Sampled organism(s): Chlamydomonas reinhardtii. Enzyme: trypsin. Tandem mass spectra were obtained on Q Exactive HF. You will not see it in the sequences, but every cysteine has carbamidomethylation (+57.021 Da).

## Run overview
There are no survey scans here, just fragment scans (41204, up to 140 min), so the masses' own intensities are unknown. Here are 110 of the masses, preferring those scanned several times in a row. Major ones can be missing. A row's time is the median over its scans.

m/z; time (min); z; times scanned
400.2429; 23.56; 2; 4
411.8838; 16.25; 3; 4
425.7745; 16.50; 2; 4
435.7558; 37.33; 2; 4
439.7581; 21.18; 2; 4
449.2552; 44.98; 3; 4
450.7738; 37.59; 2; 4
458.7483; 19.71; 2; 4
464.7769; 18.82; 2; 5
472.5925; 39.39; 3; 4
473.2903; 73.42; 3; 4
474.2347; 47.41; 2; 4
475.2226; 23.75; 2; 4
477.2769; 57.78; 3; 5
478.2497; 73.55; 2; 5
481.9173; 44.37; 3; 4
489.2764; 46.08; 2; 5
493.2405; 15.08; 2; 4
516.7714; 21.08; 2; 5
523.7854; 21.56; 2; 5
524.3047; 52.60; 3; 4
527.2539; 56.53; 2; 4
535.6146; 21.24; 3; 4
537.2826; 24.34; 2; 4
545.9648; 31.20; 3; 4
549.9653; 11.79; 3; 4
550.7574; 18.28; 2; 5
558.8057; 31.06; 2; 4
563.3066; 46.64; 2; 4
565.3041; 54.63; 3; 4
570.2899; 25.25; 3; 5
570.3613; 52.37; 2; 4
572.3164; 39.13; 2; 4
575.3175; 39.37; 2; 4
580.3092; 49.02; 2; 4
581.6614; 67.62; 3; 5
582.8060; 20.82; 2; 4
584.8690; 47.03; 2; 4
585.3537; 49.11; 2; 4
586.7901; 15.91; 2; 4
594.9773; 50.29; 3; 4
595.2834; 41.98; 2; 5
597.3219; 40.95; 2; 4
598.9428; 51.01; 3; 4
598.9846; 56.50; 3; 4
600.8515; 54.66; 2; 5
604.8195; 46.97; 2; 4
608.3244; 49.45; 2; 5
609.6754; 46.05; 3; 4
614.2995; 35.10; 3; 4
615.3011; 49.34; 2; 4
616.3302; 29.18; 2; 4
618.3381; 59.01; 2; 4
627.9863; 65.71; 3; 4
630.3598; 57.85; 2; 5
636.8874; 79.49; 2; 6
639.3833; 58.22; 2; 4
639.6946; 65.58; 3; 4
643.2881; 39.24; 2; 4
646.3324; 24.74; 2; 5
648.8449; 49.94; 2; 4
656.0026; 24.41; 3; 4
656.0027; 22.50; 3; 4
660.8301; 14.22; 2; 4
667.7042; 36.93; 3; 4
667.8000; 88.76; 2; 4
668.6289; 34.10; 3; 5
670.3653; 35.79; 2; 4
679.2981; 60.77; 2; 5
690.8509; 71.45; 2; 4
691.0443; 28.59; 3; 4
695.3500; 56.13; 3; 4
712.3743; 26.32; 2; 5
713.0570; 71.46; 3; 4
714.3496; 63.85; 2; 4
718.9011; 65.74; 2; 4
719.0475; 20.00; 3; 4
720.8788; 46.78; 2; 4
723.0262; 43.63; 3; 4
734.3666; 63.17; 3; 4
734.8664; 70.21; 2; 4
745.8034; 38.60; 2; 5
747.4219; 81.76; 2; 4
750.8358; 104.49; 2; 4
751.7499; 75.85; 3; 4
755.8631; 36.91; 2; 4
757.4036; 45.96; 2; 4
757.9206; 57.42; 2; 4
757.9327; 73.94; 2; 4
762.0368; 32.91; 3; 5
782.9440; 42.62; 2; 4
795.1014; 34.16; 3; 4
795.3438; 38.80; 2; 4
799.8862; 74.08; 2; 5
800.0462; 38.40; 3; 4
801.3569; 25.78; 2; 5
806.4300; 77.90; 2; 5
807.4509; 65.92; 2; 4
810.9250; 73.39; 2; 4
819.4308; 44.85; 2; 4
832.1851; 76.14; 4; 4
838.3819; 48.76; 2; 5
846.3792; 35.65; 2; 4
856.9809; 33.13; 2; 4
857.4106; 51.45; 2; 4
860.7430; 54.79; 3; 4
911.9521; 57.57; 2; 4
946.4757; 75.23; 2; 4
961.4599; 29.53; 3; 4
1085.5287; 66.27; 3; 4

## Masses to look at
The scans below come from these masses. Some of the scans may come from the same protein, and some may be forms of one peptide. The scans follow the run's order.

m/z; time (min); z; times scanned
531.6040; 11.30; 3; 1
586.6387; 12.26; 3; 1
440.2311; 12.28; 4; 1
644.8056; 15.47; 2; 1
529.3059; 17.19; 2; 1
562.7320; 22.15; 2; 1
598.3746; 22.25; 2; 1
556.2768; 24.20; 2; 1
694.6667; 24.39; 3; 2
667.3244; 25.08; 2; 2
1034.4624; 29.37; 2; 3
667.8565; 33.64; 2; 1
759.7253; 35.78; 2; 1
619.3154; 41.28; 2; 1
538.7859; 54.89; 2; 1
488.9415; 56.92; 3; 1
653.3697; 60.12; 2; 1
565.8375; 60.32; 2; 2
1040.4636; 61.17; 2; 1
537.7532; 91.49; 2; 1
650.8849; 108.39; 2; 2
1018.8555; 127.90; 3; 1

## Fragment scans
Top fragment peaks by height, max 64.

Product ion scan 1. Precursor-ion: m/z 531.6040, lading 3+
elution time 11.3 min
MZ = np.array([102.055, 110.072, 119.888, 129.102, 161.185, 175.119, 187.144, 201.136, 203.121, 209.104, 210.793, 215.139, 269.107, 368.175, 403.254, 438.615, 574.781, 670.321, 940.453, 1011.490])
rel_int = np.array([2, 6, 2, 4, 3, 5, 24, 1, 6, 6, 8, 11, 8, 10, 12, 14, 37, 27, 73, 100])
Candidates, best first:
#1 TIVMHANEASHVQR - 90%
From: Eukaryotic translation initiation factor 3 subunit C (CHLRE_04g217550v5, A0A2K3DTD5)
Labelled peaks:
y1	175.119
y8	940.453
y9	1011.490
y10++	574.781
b2	215.139
a2	187.144
internal-HA	209.104
internal-MH	269.107
internal-VMH	368.175
imm(E)	102.055
imm(H)	110.072

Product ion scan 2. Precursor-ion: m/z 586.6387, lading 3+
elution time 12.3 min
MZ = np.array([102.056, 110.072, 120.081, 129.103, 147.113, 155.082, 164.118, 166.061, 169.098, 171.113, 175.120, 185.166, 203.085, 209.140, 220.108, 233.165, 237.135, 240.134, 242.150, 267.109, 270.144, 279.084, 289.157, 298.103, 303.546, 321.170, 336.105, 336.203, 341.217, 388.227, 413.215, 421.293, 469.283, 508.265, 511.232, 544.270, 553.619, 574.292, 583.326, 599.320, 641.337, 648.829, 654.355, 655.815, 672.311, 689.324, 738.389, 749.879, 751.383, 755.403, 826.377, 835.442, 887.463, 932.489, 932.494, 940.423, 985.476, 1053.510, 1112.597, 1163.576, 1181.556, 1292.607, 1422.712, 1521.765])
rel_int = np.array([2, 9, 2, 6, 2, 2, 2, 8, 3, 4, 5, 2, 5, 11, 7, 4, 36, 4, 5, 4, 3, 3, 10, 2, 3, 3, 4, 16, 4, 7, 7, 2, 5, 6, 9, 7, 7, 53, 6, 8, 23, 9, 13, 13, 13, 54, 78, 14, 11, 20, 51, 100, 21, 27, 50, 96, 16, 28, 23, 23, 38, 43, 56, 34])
Candidates, best first:
#1 VHVIQQINHDGEVNR - 99%
From: Histone-binding protein RBBP4-like N-terminal domain-containing protein (CHLRE_12g523200v5, A8J5R1)
Labelled peaks:
y1	175.120
y2	289.157
y3	388.227
y5	574.292
y6	689.324
y7	826.377
y8	940.423
y9	1053.510
y10	1181.556
y12	1422.712
y13	1521.765
y14+++	553.619
b2	237.135
b3	336.203
y10-H2O	1163.576
y11-NH3	1292.607
a2	209.140
internal-IQ	242.150
internal-VIQ	341.217
imm(E)	102.056
imm(H)	110.072

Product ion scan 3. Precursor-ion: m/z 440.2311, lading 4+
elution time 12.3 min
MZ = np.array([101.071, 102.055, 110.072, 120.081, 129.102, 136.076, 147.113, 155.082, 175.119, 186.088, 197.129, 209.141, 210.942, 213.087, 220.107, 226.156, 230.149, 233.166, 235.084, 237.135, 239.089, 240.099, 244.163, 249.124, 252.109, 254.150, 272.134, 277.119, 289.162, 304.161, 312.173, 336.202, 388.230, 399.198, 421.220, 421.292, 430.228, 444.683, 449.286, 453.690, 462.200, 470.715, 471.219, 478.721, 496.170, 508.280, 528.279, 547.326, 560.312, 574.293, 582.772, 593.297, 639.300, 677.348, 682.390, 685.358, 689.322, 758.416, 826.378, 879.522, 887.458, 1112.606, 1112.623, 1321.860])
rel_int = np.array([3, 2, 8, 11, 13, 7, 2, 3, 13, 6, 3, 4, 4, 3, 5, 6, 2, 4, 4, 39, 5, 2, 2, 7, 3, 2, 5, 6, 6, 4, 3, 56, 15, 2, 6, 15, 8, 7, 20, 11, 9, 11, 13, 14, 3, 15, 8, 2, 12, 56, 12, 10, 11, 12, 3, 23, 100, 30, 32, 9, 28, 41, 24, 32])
The same neutral mass as scan 2, in a different charge state and at about the same time. Recurring here: that scan's b2, b3, y1, y2, y3, y5, y6 and y7.
Candidates, best first:
#1 VHVIQQINHDGEVNR - 99%
From: Histone-binding protein RBBP4-like N-terminal domain-containing protein (CHLRE_12g523200v5, A8J5R1)
Labelled peaks:
y1	175.119
y2	289.162
y3	388.230
y5	574.293
y6	689.322
y7	826.378
y8++	470.715
b2	237.135
b3	336.202
b4	449.286
y2-NH3	272.134
y8-NH3++	462.200
y10-NH3++	582.772
a2	209.141
a4	421.292
internal-NH	252.109
imm(Q)	101.071
imm(E)	102.055
imm(H)	110.072
y8++ isotope	471.219

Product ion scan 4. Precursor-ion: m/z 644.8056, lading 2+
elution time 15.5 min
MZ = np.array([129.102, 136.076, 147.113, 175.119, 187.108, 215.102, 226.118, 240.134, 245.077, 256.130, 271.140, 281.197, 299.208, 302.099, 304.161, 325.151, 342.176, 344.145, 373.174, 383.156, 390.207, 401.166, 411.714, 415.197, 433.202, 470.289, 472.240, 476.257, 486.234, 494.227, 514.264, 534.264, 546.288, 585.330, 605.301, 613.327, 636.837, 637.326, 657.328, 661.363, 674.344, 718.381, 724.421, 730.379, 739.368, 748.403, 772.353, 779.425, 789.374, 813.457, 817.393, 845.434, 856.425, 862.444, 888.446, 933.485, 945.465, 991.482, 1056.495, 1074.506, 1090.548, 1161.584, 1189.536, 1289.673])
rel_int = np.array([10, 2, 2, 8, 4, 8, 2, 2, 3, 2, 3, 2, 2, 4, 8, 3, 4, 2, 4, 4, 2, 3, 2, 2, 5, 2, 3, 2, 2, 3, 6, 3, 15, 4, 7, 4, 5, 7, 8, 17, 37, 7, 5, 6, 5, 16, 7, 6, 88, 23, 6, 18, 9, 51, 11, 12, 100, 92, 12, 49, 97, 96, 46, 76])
Candidates, best first:
#1 VDEGVDQLEER - 99%
From: Eukaryotic translation initiation factor 3 subunit C (CHLRE_04g217550v5, A0A2K3DTD5)
Labelled peaks:
y1	175.119
y2	304.161
y3	433.202
y4	546.288
y5	674.344
y6	789.374
y7	888.446
y8	945.465
y9	1074.506
y10	1189.536
b2	215.102
b3	344.145
b4	401.166
y3-H2O	415.197
y6-NH3	772.353
y9-H2O	1056.495
b4-H2O	383.156
a2	187.108
a4	373.174
internal-DEG	302.099
Likely co-fragmented peptide: KAVENSPFLER (2+), giving b3 299.208, y5 661.363, y6 748.403, y7 862.444, y8 991.482, y9 1090.548, y10 1161.584

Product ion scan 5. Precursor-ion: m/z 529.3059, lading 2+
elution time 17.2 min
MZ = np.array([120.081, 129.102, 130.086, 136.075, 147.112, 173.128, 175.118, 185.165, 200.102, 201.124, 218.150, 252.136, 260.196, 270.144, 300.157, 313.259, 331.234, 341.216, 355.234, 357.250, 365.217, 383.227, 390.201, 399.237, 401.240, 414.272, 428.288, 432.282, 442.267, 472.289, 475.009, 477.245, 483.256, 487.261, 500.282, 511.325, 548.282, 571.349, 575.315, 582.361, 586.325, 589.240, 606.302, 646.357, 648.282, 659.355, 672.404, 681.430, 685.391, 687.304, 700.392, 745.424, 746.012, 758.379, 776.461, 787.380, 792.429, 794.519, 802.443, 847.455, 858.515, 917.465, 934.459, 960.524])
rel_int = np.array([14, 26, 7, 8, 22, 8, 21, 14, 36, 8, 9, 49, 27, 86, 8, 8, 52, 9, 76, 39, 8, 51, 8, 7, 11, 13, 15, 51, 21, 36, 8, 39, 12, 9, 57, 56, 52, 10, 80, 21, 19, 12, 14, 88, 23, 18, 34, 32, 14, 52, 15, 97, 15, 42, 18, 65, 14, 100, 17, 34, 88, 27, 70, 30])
Candidates, best first:
#1 AQLVAM(+15.99)APIK - 99%
From: GPR1/FUN34/yaaH family protein (CHLRE_17g700750v5, A8IQG4)
Labelled peaks:
y1	147.112
y2	260.196
y3	357.250
y4	428.288
y5	575.315
y6	646.357
y7	745.424
y8	858.515
b2	200.102
y1-H2O	129.102
y1-NH3	130.086
y5-CH4SO	511.325
y6-CH4SO	582.361
y7-CH4SO	681.430
internal-QLV	341.216

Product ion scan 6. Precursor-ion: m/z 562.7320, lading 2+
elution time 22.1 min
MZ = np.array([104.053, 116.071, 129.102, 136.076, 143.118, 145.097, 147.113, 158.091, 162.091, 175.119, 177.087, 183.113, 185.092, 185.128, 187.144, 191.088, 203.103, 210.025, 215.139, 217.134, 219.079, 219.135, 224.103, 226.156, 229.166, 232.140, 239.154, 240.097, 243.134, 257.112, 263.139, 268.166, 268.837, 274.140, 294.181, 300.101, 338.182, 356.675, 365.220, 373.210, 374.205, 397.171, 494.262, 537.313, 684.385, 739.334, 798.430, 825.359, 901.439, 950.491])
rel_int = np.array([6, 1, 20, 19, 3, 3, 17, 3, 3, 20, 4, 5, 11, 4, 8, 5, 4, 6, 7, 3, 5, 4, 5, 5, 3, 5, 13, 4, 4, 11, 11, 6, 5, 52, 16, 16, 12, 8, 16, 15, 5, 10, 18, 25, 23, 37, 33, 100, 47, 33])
Candidates, best first:
#1 (-17.03)-QGMSDEEAFK - 99%
From: Acetohydroxy-acid reductoisomerase (CHLRE_10g434750v5, A8IAT4)
Labelled peaks:
y1	147.113
y2	294.181
y3	365.220
y4	494.262
y7	825.359
b3	300.101
y1-H2O	129.102
imm(M)	104.053

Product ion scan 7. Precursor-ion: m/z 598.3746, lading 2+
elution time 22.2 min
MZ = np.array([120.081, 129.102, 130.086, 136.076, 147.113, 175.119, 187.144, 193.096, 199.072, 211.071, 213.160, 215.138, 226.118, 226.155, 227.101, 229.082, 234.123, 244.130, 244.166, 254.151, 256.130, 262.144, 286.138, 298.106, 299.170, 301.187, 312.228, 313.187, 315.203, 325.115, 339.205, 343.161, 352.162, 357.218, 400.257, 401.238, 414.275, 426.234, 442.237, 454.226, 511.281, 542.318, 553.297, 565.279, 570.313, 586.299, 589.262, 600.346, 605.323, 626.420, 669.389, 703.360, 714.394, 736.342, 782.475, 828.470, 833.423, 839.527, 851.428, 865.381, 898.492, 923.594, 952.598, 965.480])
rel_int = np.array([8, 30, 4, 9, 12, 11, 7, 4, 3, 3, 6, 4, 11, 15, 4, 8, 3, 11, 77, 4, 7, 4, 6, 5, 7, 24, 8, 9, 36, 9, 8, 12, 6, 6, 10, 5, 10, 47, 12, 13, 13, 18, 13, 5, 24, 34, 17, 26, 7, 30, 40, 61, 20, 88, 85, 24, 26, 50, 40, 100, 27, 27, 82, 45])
Candidates, best first:
#1 KDINVVLVAPK - 99%
From: Acetohydroxy-acid reductoisomerase (CHLRE_10g434750v5, A8IAT4)
Labelled peaks:
y1	147.113
y2	244.166
y3	315.203
y4	414.275
y6	626.420
y8	839.527
b2	244.130
b3	357.218
b5	570.313
b6	669.389
b7	782.475
b9	952.598
y1-H2O	129.102
y1-NH3	130.086
y2-H2O	226.155
b2-H2O	226.118
b2-NH3	227.101
b3-H2O	339.205
b4-NH3	454.226
b5-NH3	553.297
internal-VVL	312.228
internal-NVV	313.187
internal-DIN	343.161

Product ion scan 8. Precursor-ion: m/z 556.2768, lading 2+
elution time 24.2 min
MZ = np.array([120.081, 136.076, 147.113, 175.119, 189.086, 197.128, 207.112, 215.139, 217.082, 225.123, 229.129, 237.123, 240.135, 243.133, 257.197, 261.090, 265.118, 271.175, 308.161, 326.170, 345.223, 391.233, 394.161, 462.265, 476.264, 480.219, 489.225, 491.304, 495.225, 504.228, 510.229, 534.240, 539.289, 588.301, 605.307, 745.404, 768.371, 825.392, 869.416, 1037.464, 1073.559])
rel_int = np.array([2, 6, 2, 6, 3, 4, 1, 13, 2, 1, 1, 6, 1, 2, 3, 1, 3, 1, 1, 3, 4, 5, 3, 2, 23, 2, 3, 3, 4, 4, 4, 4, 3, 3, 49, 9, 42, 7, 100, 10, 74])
Candidates, best first:
#1 EITYEMVAR - 99%
From: Eukaryotic translation initiation factor 3 subunit C (CHLRE_04g217550v5, A0A2K3DTD5)
Labelled peaks:
y1	175.119
y3	345.223
y4	476.264
y5	605.307
y6	768.371
y7	869.416
b2	243.133
y2-NH3	229.129
b2-H2O	225.123
b3-H2O	326.170
a2	215.139
internal-TY-CO	237.123
internal-EM	261.090
internal-TY	265.118
internal-TYE	394.161
imm(Y)	136.076

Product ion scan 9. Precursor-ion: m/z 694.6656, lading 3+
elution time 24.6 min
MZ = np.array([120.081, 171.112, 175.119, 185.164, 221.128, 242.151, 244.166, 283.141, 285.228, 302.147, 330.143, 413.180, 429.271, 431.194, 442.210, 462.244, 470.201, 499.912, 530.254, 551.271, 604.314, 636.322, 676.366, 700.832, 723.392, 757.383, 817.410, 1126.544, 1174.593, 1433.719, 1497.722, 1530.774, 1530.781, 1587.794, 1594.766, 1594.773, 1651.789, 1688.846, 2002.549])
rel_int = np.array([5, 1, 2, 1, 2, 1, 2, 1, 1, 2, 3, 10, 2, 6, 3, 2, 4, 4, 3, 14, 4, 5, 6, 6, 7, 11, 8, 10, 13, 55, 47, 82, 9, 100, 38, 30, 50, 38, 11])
Candidates, best first:
#1 (-17.03)-QAFTGPPENVRDHVM(+15.99)AASR - 90%
From: Eukaryotic translation initiation factor 3 subunit C (CHLRE_04g217550v5, A0A2K3DTD5)
Labelled peaks:
y1	175.119
y5	551.271
y11++	636.322
y12++	700.832
y13	1497.722
y14	1594.773
y15	1651.789
b3	330.143
b4	431.194
y7-CH4SO	723.392
y11-CH4SO++	604.314
y13-CH4SO	1433.719
y14-CH4SO	1530.774
y15-CH4SO	1587.794
y15-H2O++	817.410
y16-CH4SO	1688.846
b4-H2O	413.180
b5-H2O	470.201
a3	302.147
imm(F)	120.081

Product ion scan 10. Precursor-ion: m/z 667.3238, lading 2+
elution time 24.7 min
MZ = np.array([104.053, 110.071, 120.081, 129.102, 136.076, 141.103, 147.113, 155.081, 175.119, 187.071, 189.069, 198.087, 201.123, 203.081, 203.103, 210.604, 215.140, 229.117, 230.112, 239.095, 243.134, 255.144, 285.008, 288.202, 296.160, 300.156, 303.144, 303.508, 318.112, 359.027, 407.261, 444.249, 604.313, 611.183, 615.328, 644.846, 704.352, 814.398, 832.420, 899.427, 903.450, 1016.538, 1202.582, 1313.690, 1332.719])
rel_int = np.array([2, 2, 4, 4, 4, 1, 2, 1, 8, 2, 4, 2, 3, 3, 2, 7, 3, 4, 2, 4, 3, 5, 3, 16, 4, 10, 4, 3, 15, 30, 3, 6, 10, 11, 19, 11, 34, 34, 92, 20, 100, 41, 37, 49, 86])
Candidates, best first:
#1 MGELAQTAEDIR - 99%
From: Eukaryotic translation initiation factor 3 subunit C (CHLRE_04g217550v5, A0A2K3DTD5)
Labelled peaks:
y1	175.119
y2	288.202
y6	704.352
y7	832.420
y8	903.450
y9	1016.538
y11	1202.582
b2	189.069
b3	318.112
y7-H2O	814.398
internal-GE	187.071
internal-DI-CO	201.123
internal-EL-CO	215.140
internal-DI	229.117
internal-QT	230.112
internal-EL	243.134
internal-GEL	300.156
imm(M)	104.053

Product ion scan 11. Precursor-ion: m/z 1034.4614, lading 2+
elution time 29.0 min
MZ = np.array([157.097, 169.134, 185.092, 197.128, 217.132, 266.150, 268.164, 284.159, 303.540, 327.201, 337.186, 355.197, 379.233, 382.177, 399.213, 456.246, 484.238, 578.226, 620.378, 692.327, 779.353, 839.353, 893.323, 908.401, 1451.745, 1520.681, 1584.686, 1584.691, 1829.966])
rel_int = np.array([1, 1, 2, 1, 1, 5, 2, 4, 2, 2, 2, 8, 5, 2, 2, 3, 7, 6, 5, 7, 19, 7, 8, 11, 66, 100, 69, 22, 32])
Candidates, best first:
#1 SPVAEPFAM(+15.99)DVESQSSDGAK - 90%
From: GPR1/FUN34/yaaH family protein (CHLRE_17g700750v5, A8IQG4)
Labelled peaks:
y7	692.327
y8	779.353
y9	908.401
y15	1584.686
b2	185.092
b3	284.159
b4	355.197
b5	484.238
y15-CH4SO	1520.681
b3-H2O	266.150
b4-H2O	337.186
a2	157.097
a4	327.201
a5	456.246
internal-PVA	268.164
internal-PFAM(+15.99)D	578.226

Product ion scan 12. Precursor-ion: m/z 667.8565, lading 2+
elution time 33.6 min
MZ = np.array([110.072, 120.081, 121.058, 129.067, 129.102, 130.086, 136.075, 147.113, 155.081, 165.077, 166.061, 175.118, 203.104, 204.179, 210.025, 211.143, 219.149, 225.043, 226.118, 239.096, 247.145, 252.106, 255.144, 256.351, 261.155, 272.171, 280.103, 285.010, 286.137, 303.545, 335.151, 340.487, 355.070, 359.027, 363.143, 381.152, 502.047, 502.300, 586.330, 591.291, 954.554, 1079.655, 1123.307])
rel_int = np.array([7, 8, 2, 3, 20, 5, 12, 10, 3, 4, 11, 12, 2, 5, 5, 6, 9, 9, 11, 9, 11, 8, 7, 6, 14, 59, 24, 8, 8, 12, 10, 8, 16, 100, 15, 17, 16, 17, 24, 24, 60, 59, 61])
Candidates, best first:
#1 (+27.99)-HNTPLLEQLNK - 90%
From: Eukaryotic translation initiation factor 3 subunit C (CHLRE_04g217550v5, A0A2K3DTD5)
Labelled peaks:
y1	147.113
y2	261.155
y4	502.300
y8	954.554
b1	166.061
b2	280.103
b3	381.152
b5	591.291
y1-H2O	129.102
y1-NH3	130.086
b3-H2O	363.143
a2	252.106
imm(H)	110.072

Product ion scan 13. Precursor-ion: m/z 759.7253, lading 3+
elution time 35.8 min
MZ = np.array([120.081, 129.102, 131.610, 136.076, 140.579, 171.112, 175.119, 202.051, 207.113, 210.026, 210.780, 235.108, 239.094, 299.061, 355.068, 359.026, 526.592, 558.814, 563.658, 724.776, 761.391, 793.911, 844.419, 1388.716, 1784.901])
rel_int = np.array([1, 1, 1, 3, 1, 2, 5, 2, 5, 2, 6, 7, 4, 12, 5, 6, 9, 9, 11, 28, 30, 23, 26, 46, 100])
Candidates, best first:
#1 AYVSAPTPTPPADCQLYLRR picked at isotope +1 - 75%
From: Histone deacetylase interacting domain-containing protein (CHLRE_03g180800v5, A0A2K3DXQ9), if the peptide is right
Labelled peaks:
y1	175.119
y11	1388.716
y13++	793.911
y15	1784.901
b2	235.108
a2	207.113
imm(Y)	136.076

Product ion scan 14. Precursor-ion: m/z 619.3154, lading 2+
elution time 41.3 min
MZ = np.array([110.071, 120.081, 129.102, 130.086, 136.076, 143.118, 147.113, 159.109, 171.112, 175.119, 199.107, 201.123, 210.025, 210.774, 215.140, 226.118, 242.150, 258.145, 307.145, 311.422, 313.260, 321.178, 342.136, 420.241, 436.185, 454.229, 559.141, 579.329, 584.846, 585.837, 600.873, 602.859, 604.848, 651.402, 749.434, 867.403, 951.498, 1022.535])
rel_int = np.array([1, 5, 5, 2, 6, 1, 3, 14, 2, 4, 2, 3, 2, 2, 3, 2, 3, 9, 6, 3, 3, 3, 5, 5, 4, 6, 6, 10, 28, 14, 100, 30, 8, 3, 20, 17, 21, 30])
Candidates, best first:
#1 SVAIFNGLECK - 90%
From: Histone deacetylase interacting domain-containing protein (CHLRE_03g180800v5, A0A2K3DXQ9)
Labelled peaks:
y1	147.113
y2	307.145
y3	436.185
y7	867.403
b3	258.145
y1-H2O	129.102
y1-NH3	130.086
imm(F)	120.081

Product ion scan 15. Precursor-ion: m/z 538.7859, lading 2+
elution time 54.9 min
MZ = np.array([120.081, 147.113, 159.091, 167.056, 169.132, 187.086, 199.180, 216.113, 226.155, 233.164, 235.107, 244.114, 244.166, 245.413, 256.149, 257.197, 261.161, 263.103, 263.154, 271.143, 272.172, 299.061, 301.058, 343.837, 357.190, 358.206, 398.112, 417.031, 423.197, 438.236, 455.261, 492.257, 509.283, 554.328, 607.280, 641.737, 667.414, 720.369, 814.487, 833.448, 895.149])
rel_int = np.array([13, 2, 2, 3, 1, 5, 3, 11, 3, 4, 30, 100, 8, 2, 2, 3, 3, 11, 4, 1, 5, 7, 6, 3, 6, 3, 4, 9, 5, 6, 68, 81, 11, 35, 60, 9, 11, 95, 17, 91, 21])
Candidates, best first:
#1 DKLLTM(+15.99)DPK - 35%
From: Eukaryotic translation initiation factor 3 subunit C (CHLRE_04g217550v5, A0A2K3DTD5), if the peptide is right
Labelled peaks:
y1	147.113
y2	244.166
y5	607.280
y6	720.369
y7	833.448
y2-H2O	226.155
b5-NH3	554.328

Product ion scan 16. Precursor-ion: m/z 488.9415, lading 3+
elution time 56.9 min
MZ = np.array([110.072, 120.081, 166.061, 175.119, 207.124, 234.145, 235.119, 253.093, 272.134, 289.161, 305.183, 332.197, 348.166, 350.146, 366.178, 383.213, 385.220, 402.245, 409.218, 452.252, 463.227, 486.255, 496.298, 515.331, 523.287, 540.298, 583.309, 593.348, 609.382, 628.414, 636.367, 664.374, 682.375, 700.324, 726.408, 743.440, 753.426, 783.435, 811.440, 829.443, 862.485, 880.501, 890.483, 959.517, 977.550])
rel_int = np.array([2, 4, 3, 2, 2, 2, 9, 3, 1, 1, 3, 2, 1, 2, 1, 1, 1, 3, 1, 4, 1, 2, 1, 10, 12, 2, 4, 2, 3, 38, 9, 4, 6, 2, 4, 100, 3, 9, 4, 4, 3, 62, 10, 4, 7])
Candidates, best first:
#1 LKDEPVFLAFASK - 99%
From: Eukaryotic translation initiation factor 3 subunit C (CHLRE_04g217550v5, A0A2K3DTD5)
Labelled peaks:
y2	234.145
y3	305.183
y4	452.252
y5	523.287
y6	636.367
y7	783.435
b4	486.255
b5	583.309
b6	682.375
b7	829.443
y7-H2O++	383.213
b4-NH3++	235.119
b6-H2O	664.374
b7-H2O	811.440
internal-FLA	332.197
imm(F)	120.081

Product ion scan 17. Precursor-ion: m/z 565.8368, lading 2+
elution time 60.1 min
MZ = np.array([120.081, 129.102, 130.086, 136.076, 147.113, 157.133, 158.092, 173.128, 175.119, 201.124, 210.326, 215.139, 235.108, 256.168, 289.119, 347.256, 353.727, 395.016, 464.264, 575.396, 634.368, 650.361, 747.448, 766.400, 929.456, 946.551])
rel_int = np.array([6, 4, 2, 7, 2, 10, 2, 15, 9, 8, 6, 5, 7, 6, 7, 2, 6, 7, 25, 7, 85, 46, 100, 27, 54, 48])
Candidates, best first:
#1 ALAQLGLAAFR - 99%
From: Eukaryotic translation initiation factor 3 subunit C (CHLRE_04g217550v5, A0A2K3DTD5)
Labelled peaks:
y1	175.119
y4	464.264
y6	634.368
y7	747.448
y9	946.551
b3	256.168
y1-NH3	158.092
a2	157.133
imm(F)	120.081

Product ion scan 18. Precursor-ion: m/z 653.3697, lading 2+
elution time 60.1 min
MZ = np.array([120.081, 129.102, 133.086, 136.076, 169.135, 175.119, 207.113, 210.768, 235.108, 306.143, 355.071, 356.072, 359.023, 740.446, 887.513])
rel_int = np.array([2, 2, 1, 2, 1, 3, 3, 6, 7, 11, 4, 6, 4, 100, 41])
Candidates, best first:
#1 YAALFPQGVLAR - 90%
From: THO complex subunit 2 (CHLRE_12g507700v5, A0A2K3D2S9)
Labelled peaks:
y1	175.119
y7	740.446
y8	887.513
b2	235.108
b3	306.143
a2	207.113
imm(F)	120.081
imm(Y)	136.076

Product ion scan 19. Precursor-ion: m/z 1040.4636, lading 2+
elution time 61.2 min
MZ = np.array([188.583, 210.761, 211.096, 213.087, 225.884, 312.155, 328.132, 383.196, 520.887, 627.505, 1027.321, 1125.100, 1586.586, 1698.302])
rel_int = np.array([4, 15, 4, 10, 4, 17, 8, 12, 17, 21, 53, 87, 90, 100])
Candidates, best first:
#1 (+27.99)-SPVAEPFAMDVESQSSDGAK - 35%
From: GPR1/FUN34/yaaH family protein (CHLRE_17g700750v5, A8IQG4), if the peptide is right
Labelled peaks:
b2	213.087
b3	312.155
b4	383.196

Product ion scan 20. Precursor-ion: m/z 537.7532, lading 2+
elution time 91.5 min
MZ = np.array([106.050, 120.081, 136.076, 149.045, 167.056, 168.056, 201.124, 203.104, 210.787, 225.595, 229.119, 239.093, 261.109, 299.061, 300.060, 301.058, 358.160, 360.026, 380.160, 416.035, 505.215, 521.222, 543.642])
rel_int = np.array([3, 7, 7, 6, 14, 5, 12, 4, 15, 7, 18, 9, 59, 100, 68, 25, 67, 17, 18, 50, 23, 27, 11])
Candidates, best first:
#1 (+27.99)-SLEYFSTLS - 85%
From: Peroxiredoxin (CHLRE_02g114600v5, A8I2V3)
Labelled peaks:
y1	106.050
b2	229.119
b3	358.160
b4	521.222
a2	201.124
imm(F)	120.081
imm(Y)	136.076

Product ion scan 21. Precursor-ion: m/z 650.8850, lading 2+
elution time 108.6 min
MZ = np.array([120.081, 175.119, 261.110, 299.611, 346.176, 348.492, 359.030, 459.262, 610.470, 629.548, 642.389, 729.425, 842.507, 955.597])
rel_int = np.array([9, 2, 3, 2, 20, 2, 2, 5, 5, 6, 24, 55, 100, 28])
Candidates, best first:
#1 (+27.99)-GLFIISPTGVLR - 35%
From: Peroxiredoxin (CHLRE_02g114600v5, A8I2V3), if the peptide is right
Labelled peaks:
y1	175.119
y6	642.389
y7	729.425
y8	842.507
y9	955.597
b3	346.176
b4	459.262
imm(F)	120.081

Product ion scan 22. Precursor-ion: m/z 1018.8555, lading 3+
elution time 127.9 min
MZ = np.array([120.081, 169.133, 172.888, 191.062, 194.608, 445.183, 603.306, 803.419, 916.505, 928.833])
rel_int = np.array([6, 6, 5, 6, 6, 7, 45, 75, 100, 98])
Candidates, best first:
#1 TDGTLGEVFEQISSSDFVILLISDAAQAK - 60%
From: Acetohydroxy-acid reductoisomerase (CHLRE_10g434750v5, A8IAT4), if the peptide is right
Labelled peaks:
y6	603.306
y8	803.419
y9	916.505
imm(F)	120.081

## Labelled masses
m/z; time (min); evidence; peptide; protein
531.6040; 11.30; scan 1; TIVMHANEASHVQR; Eukaryotic translation initiation factor 3 subunit C (A0A2K3DTD5)
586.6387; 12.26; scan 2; VHVIQQINHDGEVNR; Histone-binding protein RBBP4-like N-terminal domain-containing protein (A8J5R1)
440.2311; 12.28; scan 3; VHVIQQINHDGEVNR; Histone-binding protein RBBP4-like N-terminal domain-containing protein (A8J5R1)
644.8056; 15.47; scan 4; VDEGVDQLEER; Eukaryotic translation initiation factor 3 subunit C (A0A2K3DTD5)
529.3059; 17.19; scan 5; AQLVAM(+15.99)APIK; GPR1/FUN34/yaaH family protein (A8IQG4)
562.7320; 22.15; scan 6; (-17.03)-QGMSDEEAFK; Acetohydroxy-acid reductoisomerase (A8IAT4)
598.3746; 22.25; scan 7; KDINVVLVAPK; Acetohydroxy-acid reductoisomerase (A8IAT4)
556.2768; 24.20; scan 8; EITYEMVAR; Eukaryotic translation initiation factor 3 subunit C (A0A2K3DTD5)
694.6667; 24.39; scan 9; (-17.03)-QAFTGPPENVRDHVM(+15.99)AASR; Eukaryotic translation initiation factor 3 subunit C (A0A2K3DTD5)
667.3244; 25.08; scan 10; MGELAQTAEDIR; Eukaryotic translation initiation factor 3 subunit C (A0A2K3DTD5)
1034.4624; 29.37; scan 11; SPVAEPFAM(+15.99)DVESQSSDGAK; GPR1/FUN34/yaaH family protein (A8IQG4)
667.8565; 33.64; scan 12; (+27.99)-HNTPLLEQLNK; Eukaryotic translation initiation factor 3 subunit C (A0A2K3DTD5)
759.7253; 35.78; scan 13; AYVSAPTPTPPADCQLYLRR picked at isotope +1 (uncertain); Histone deacetylase interacting domain-containing protein (A0A2K3DXQ9), if the peptide is right
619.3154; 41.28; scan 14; SVAIFNGLECK; Histone deacetylase interacting domain-containing protein (A0A2K3DXQ9)
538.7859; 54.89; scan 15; DKLLTM(+15.99)DPK (only a guess); Eukaryotic translation initiation factor 3 subunit C (A0A2K3DTD5), if the peptide is right
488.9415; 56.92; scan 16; LKDEPVFLAFASK; Eukaryotic translation initiation factor 3 subunit C (A0A2K3DTD5)
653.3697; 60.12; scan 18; YAALFPQGVLAR; THO complex subunit 2 (A0A2K3D2S9)
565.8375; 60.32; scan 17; ALAQLGLAAFR; Eukaryotic translation initiation factor 3 subunit C (A0A2K3DTD5)
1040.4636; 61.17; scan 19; (+27.99)-SPVAEPFAMDVESQSSDGAK (only a guess); GPR1/FUN34/yaaH family protein (A8IQG4), if the peptide is right
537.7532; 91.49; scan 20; (+27.99)-SLEYFSTLS; Peroxiredoxin (A8I2V3)
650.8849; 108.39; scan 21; (+27.99)-GLFIISPTGVLR (only a guess); Peroxiredoxin (A8I2V3), if the peptide is right
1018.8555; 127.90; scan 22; TDGTLGEVFEQISSSDFVILLISDAAQAK (uncertain); Acetohydroxy-acid reductoisomerase (A8IAT4), if the peptide is right

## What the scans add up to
- Scans 1, 4, 8, 9, 10, 12, 16 and 17: 8 peptides of Eukaryotic translation initiation factor 3 subunit C (CHLRE_04g217550v5, A0A2K3DTD5). These scans cover residues 88-99, 180-190, 242-250, 335-345, 390-402, 561-571, 673-691 and 786-799 of its 1198 residues. Scan 15 may belong here too.
- Scans 5 and 11: 2 peptides of GPR1/FUN34/yaaH family protein (CHLRE_17g700750v5, A8IQG4). These scans cover residues 2-21 and 24-33 of its 223 residues. Scan 19 may belong here too.
- Scans 6 and 7: 2 peptides of Acetohydroxy-acid reductoisomerase (CHLRE_10g434750v5, A8IAT4). These scans cover residues 198-208 and 297-306 of its 555 residues. Scan 22 may belong here too.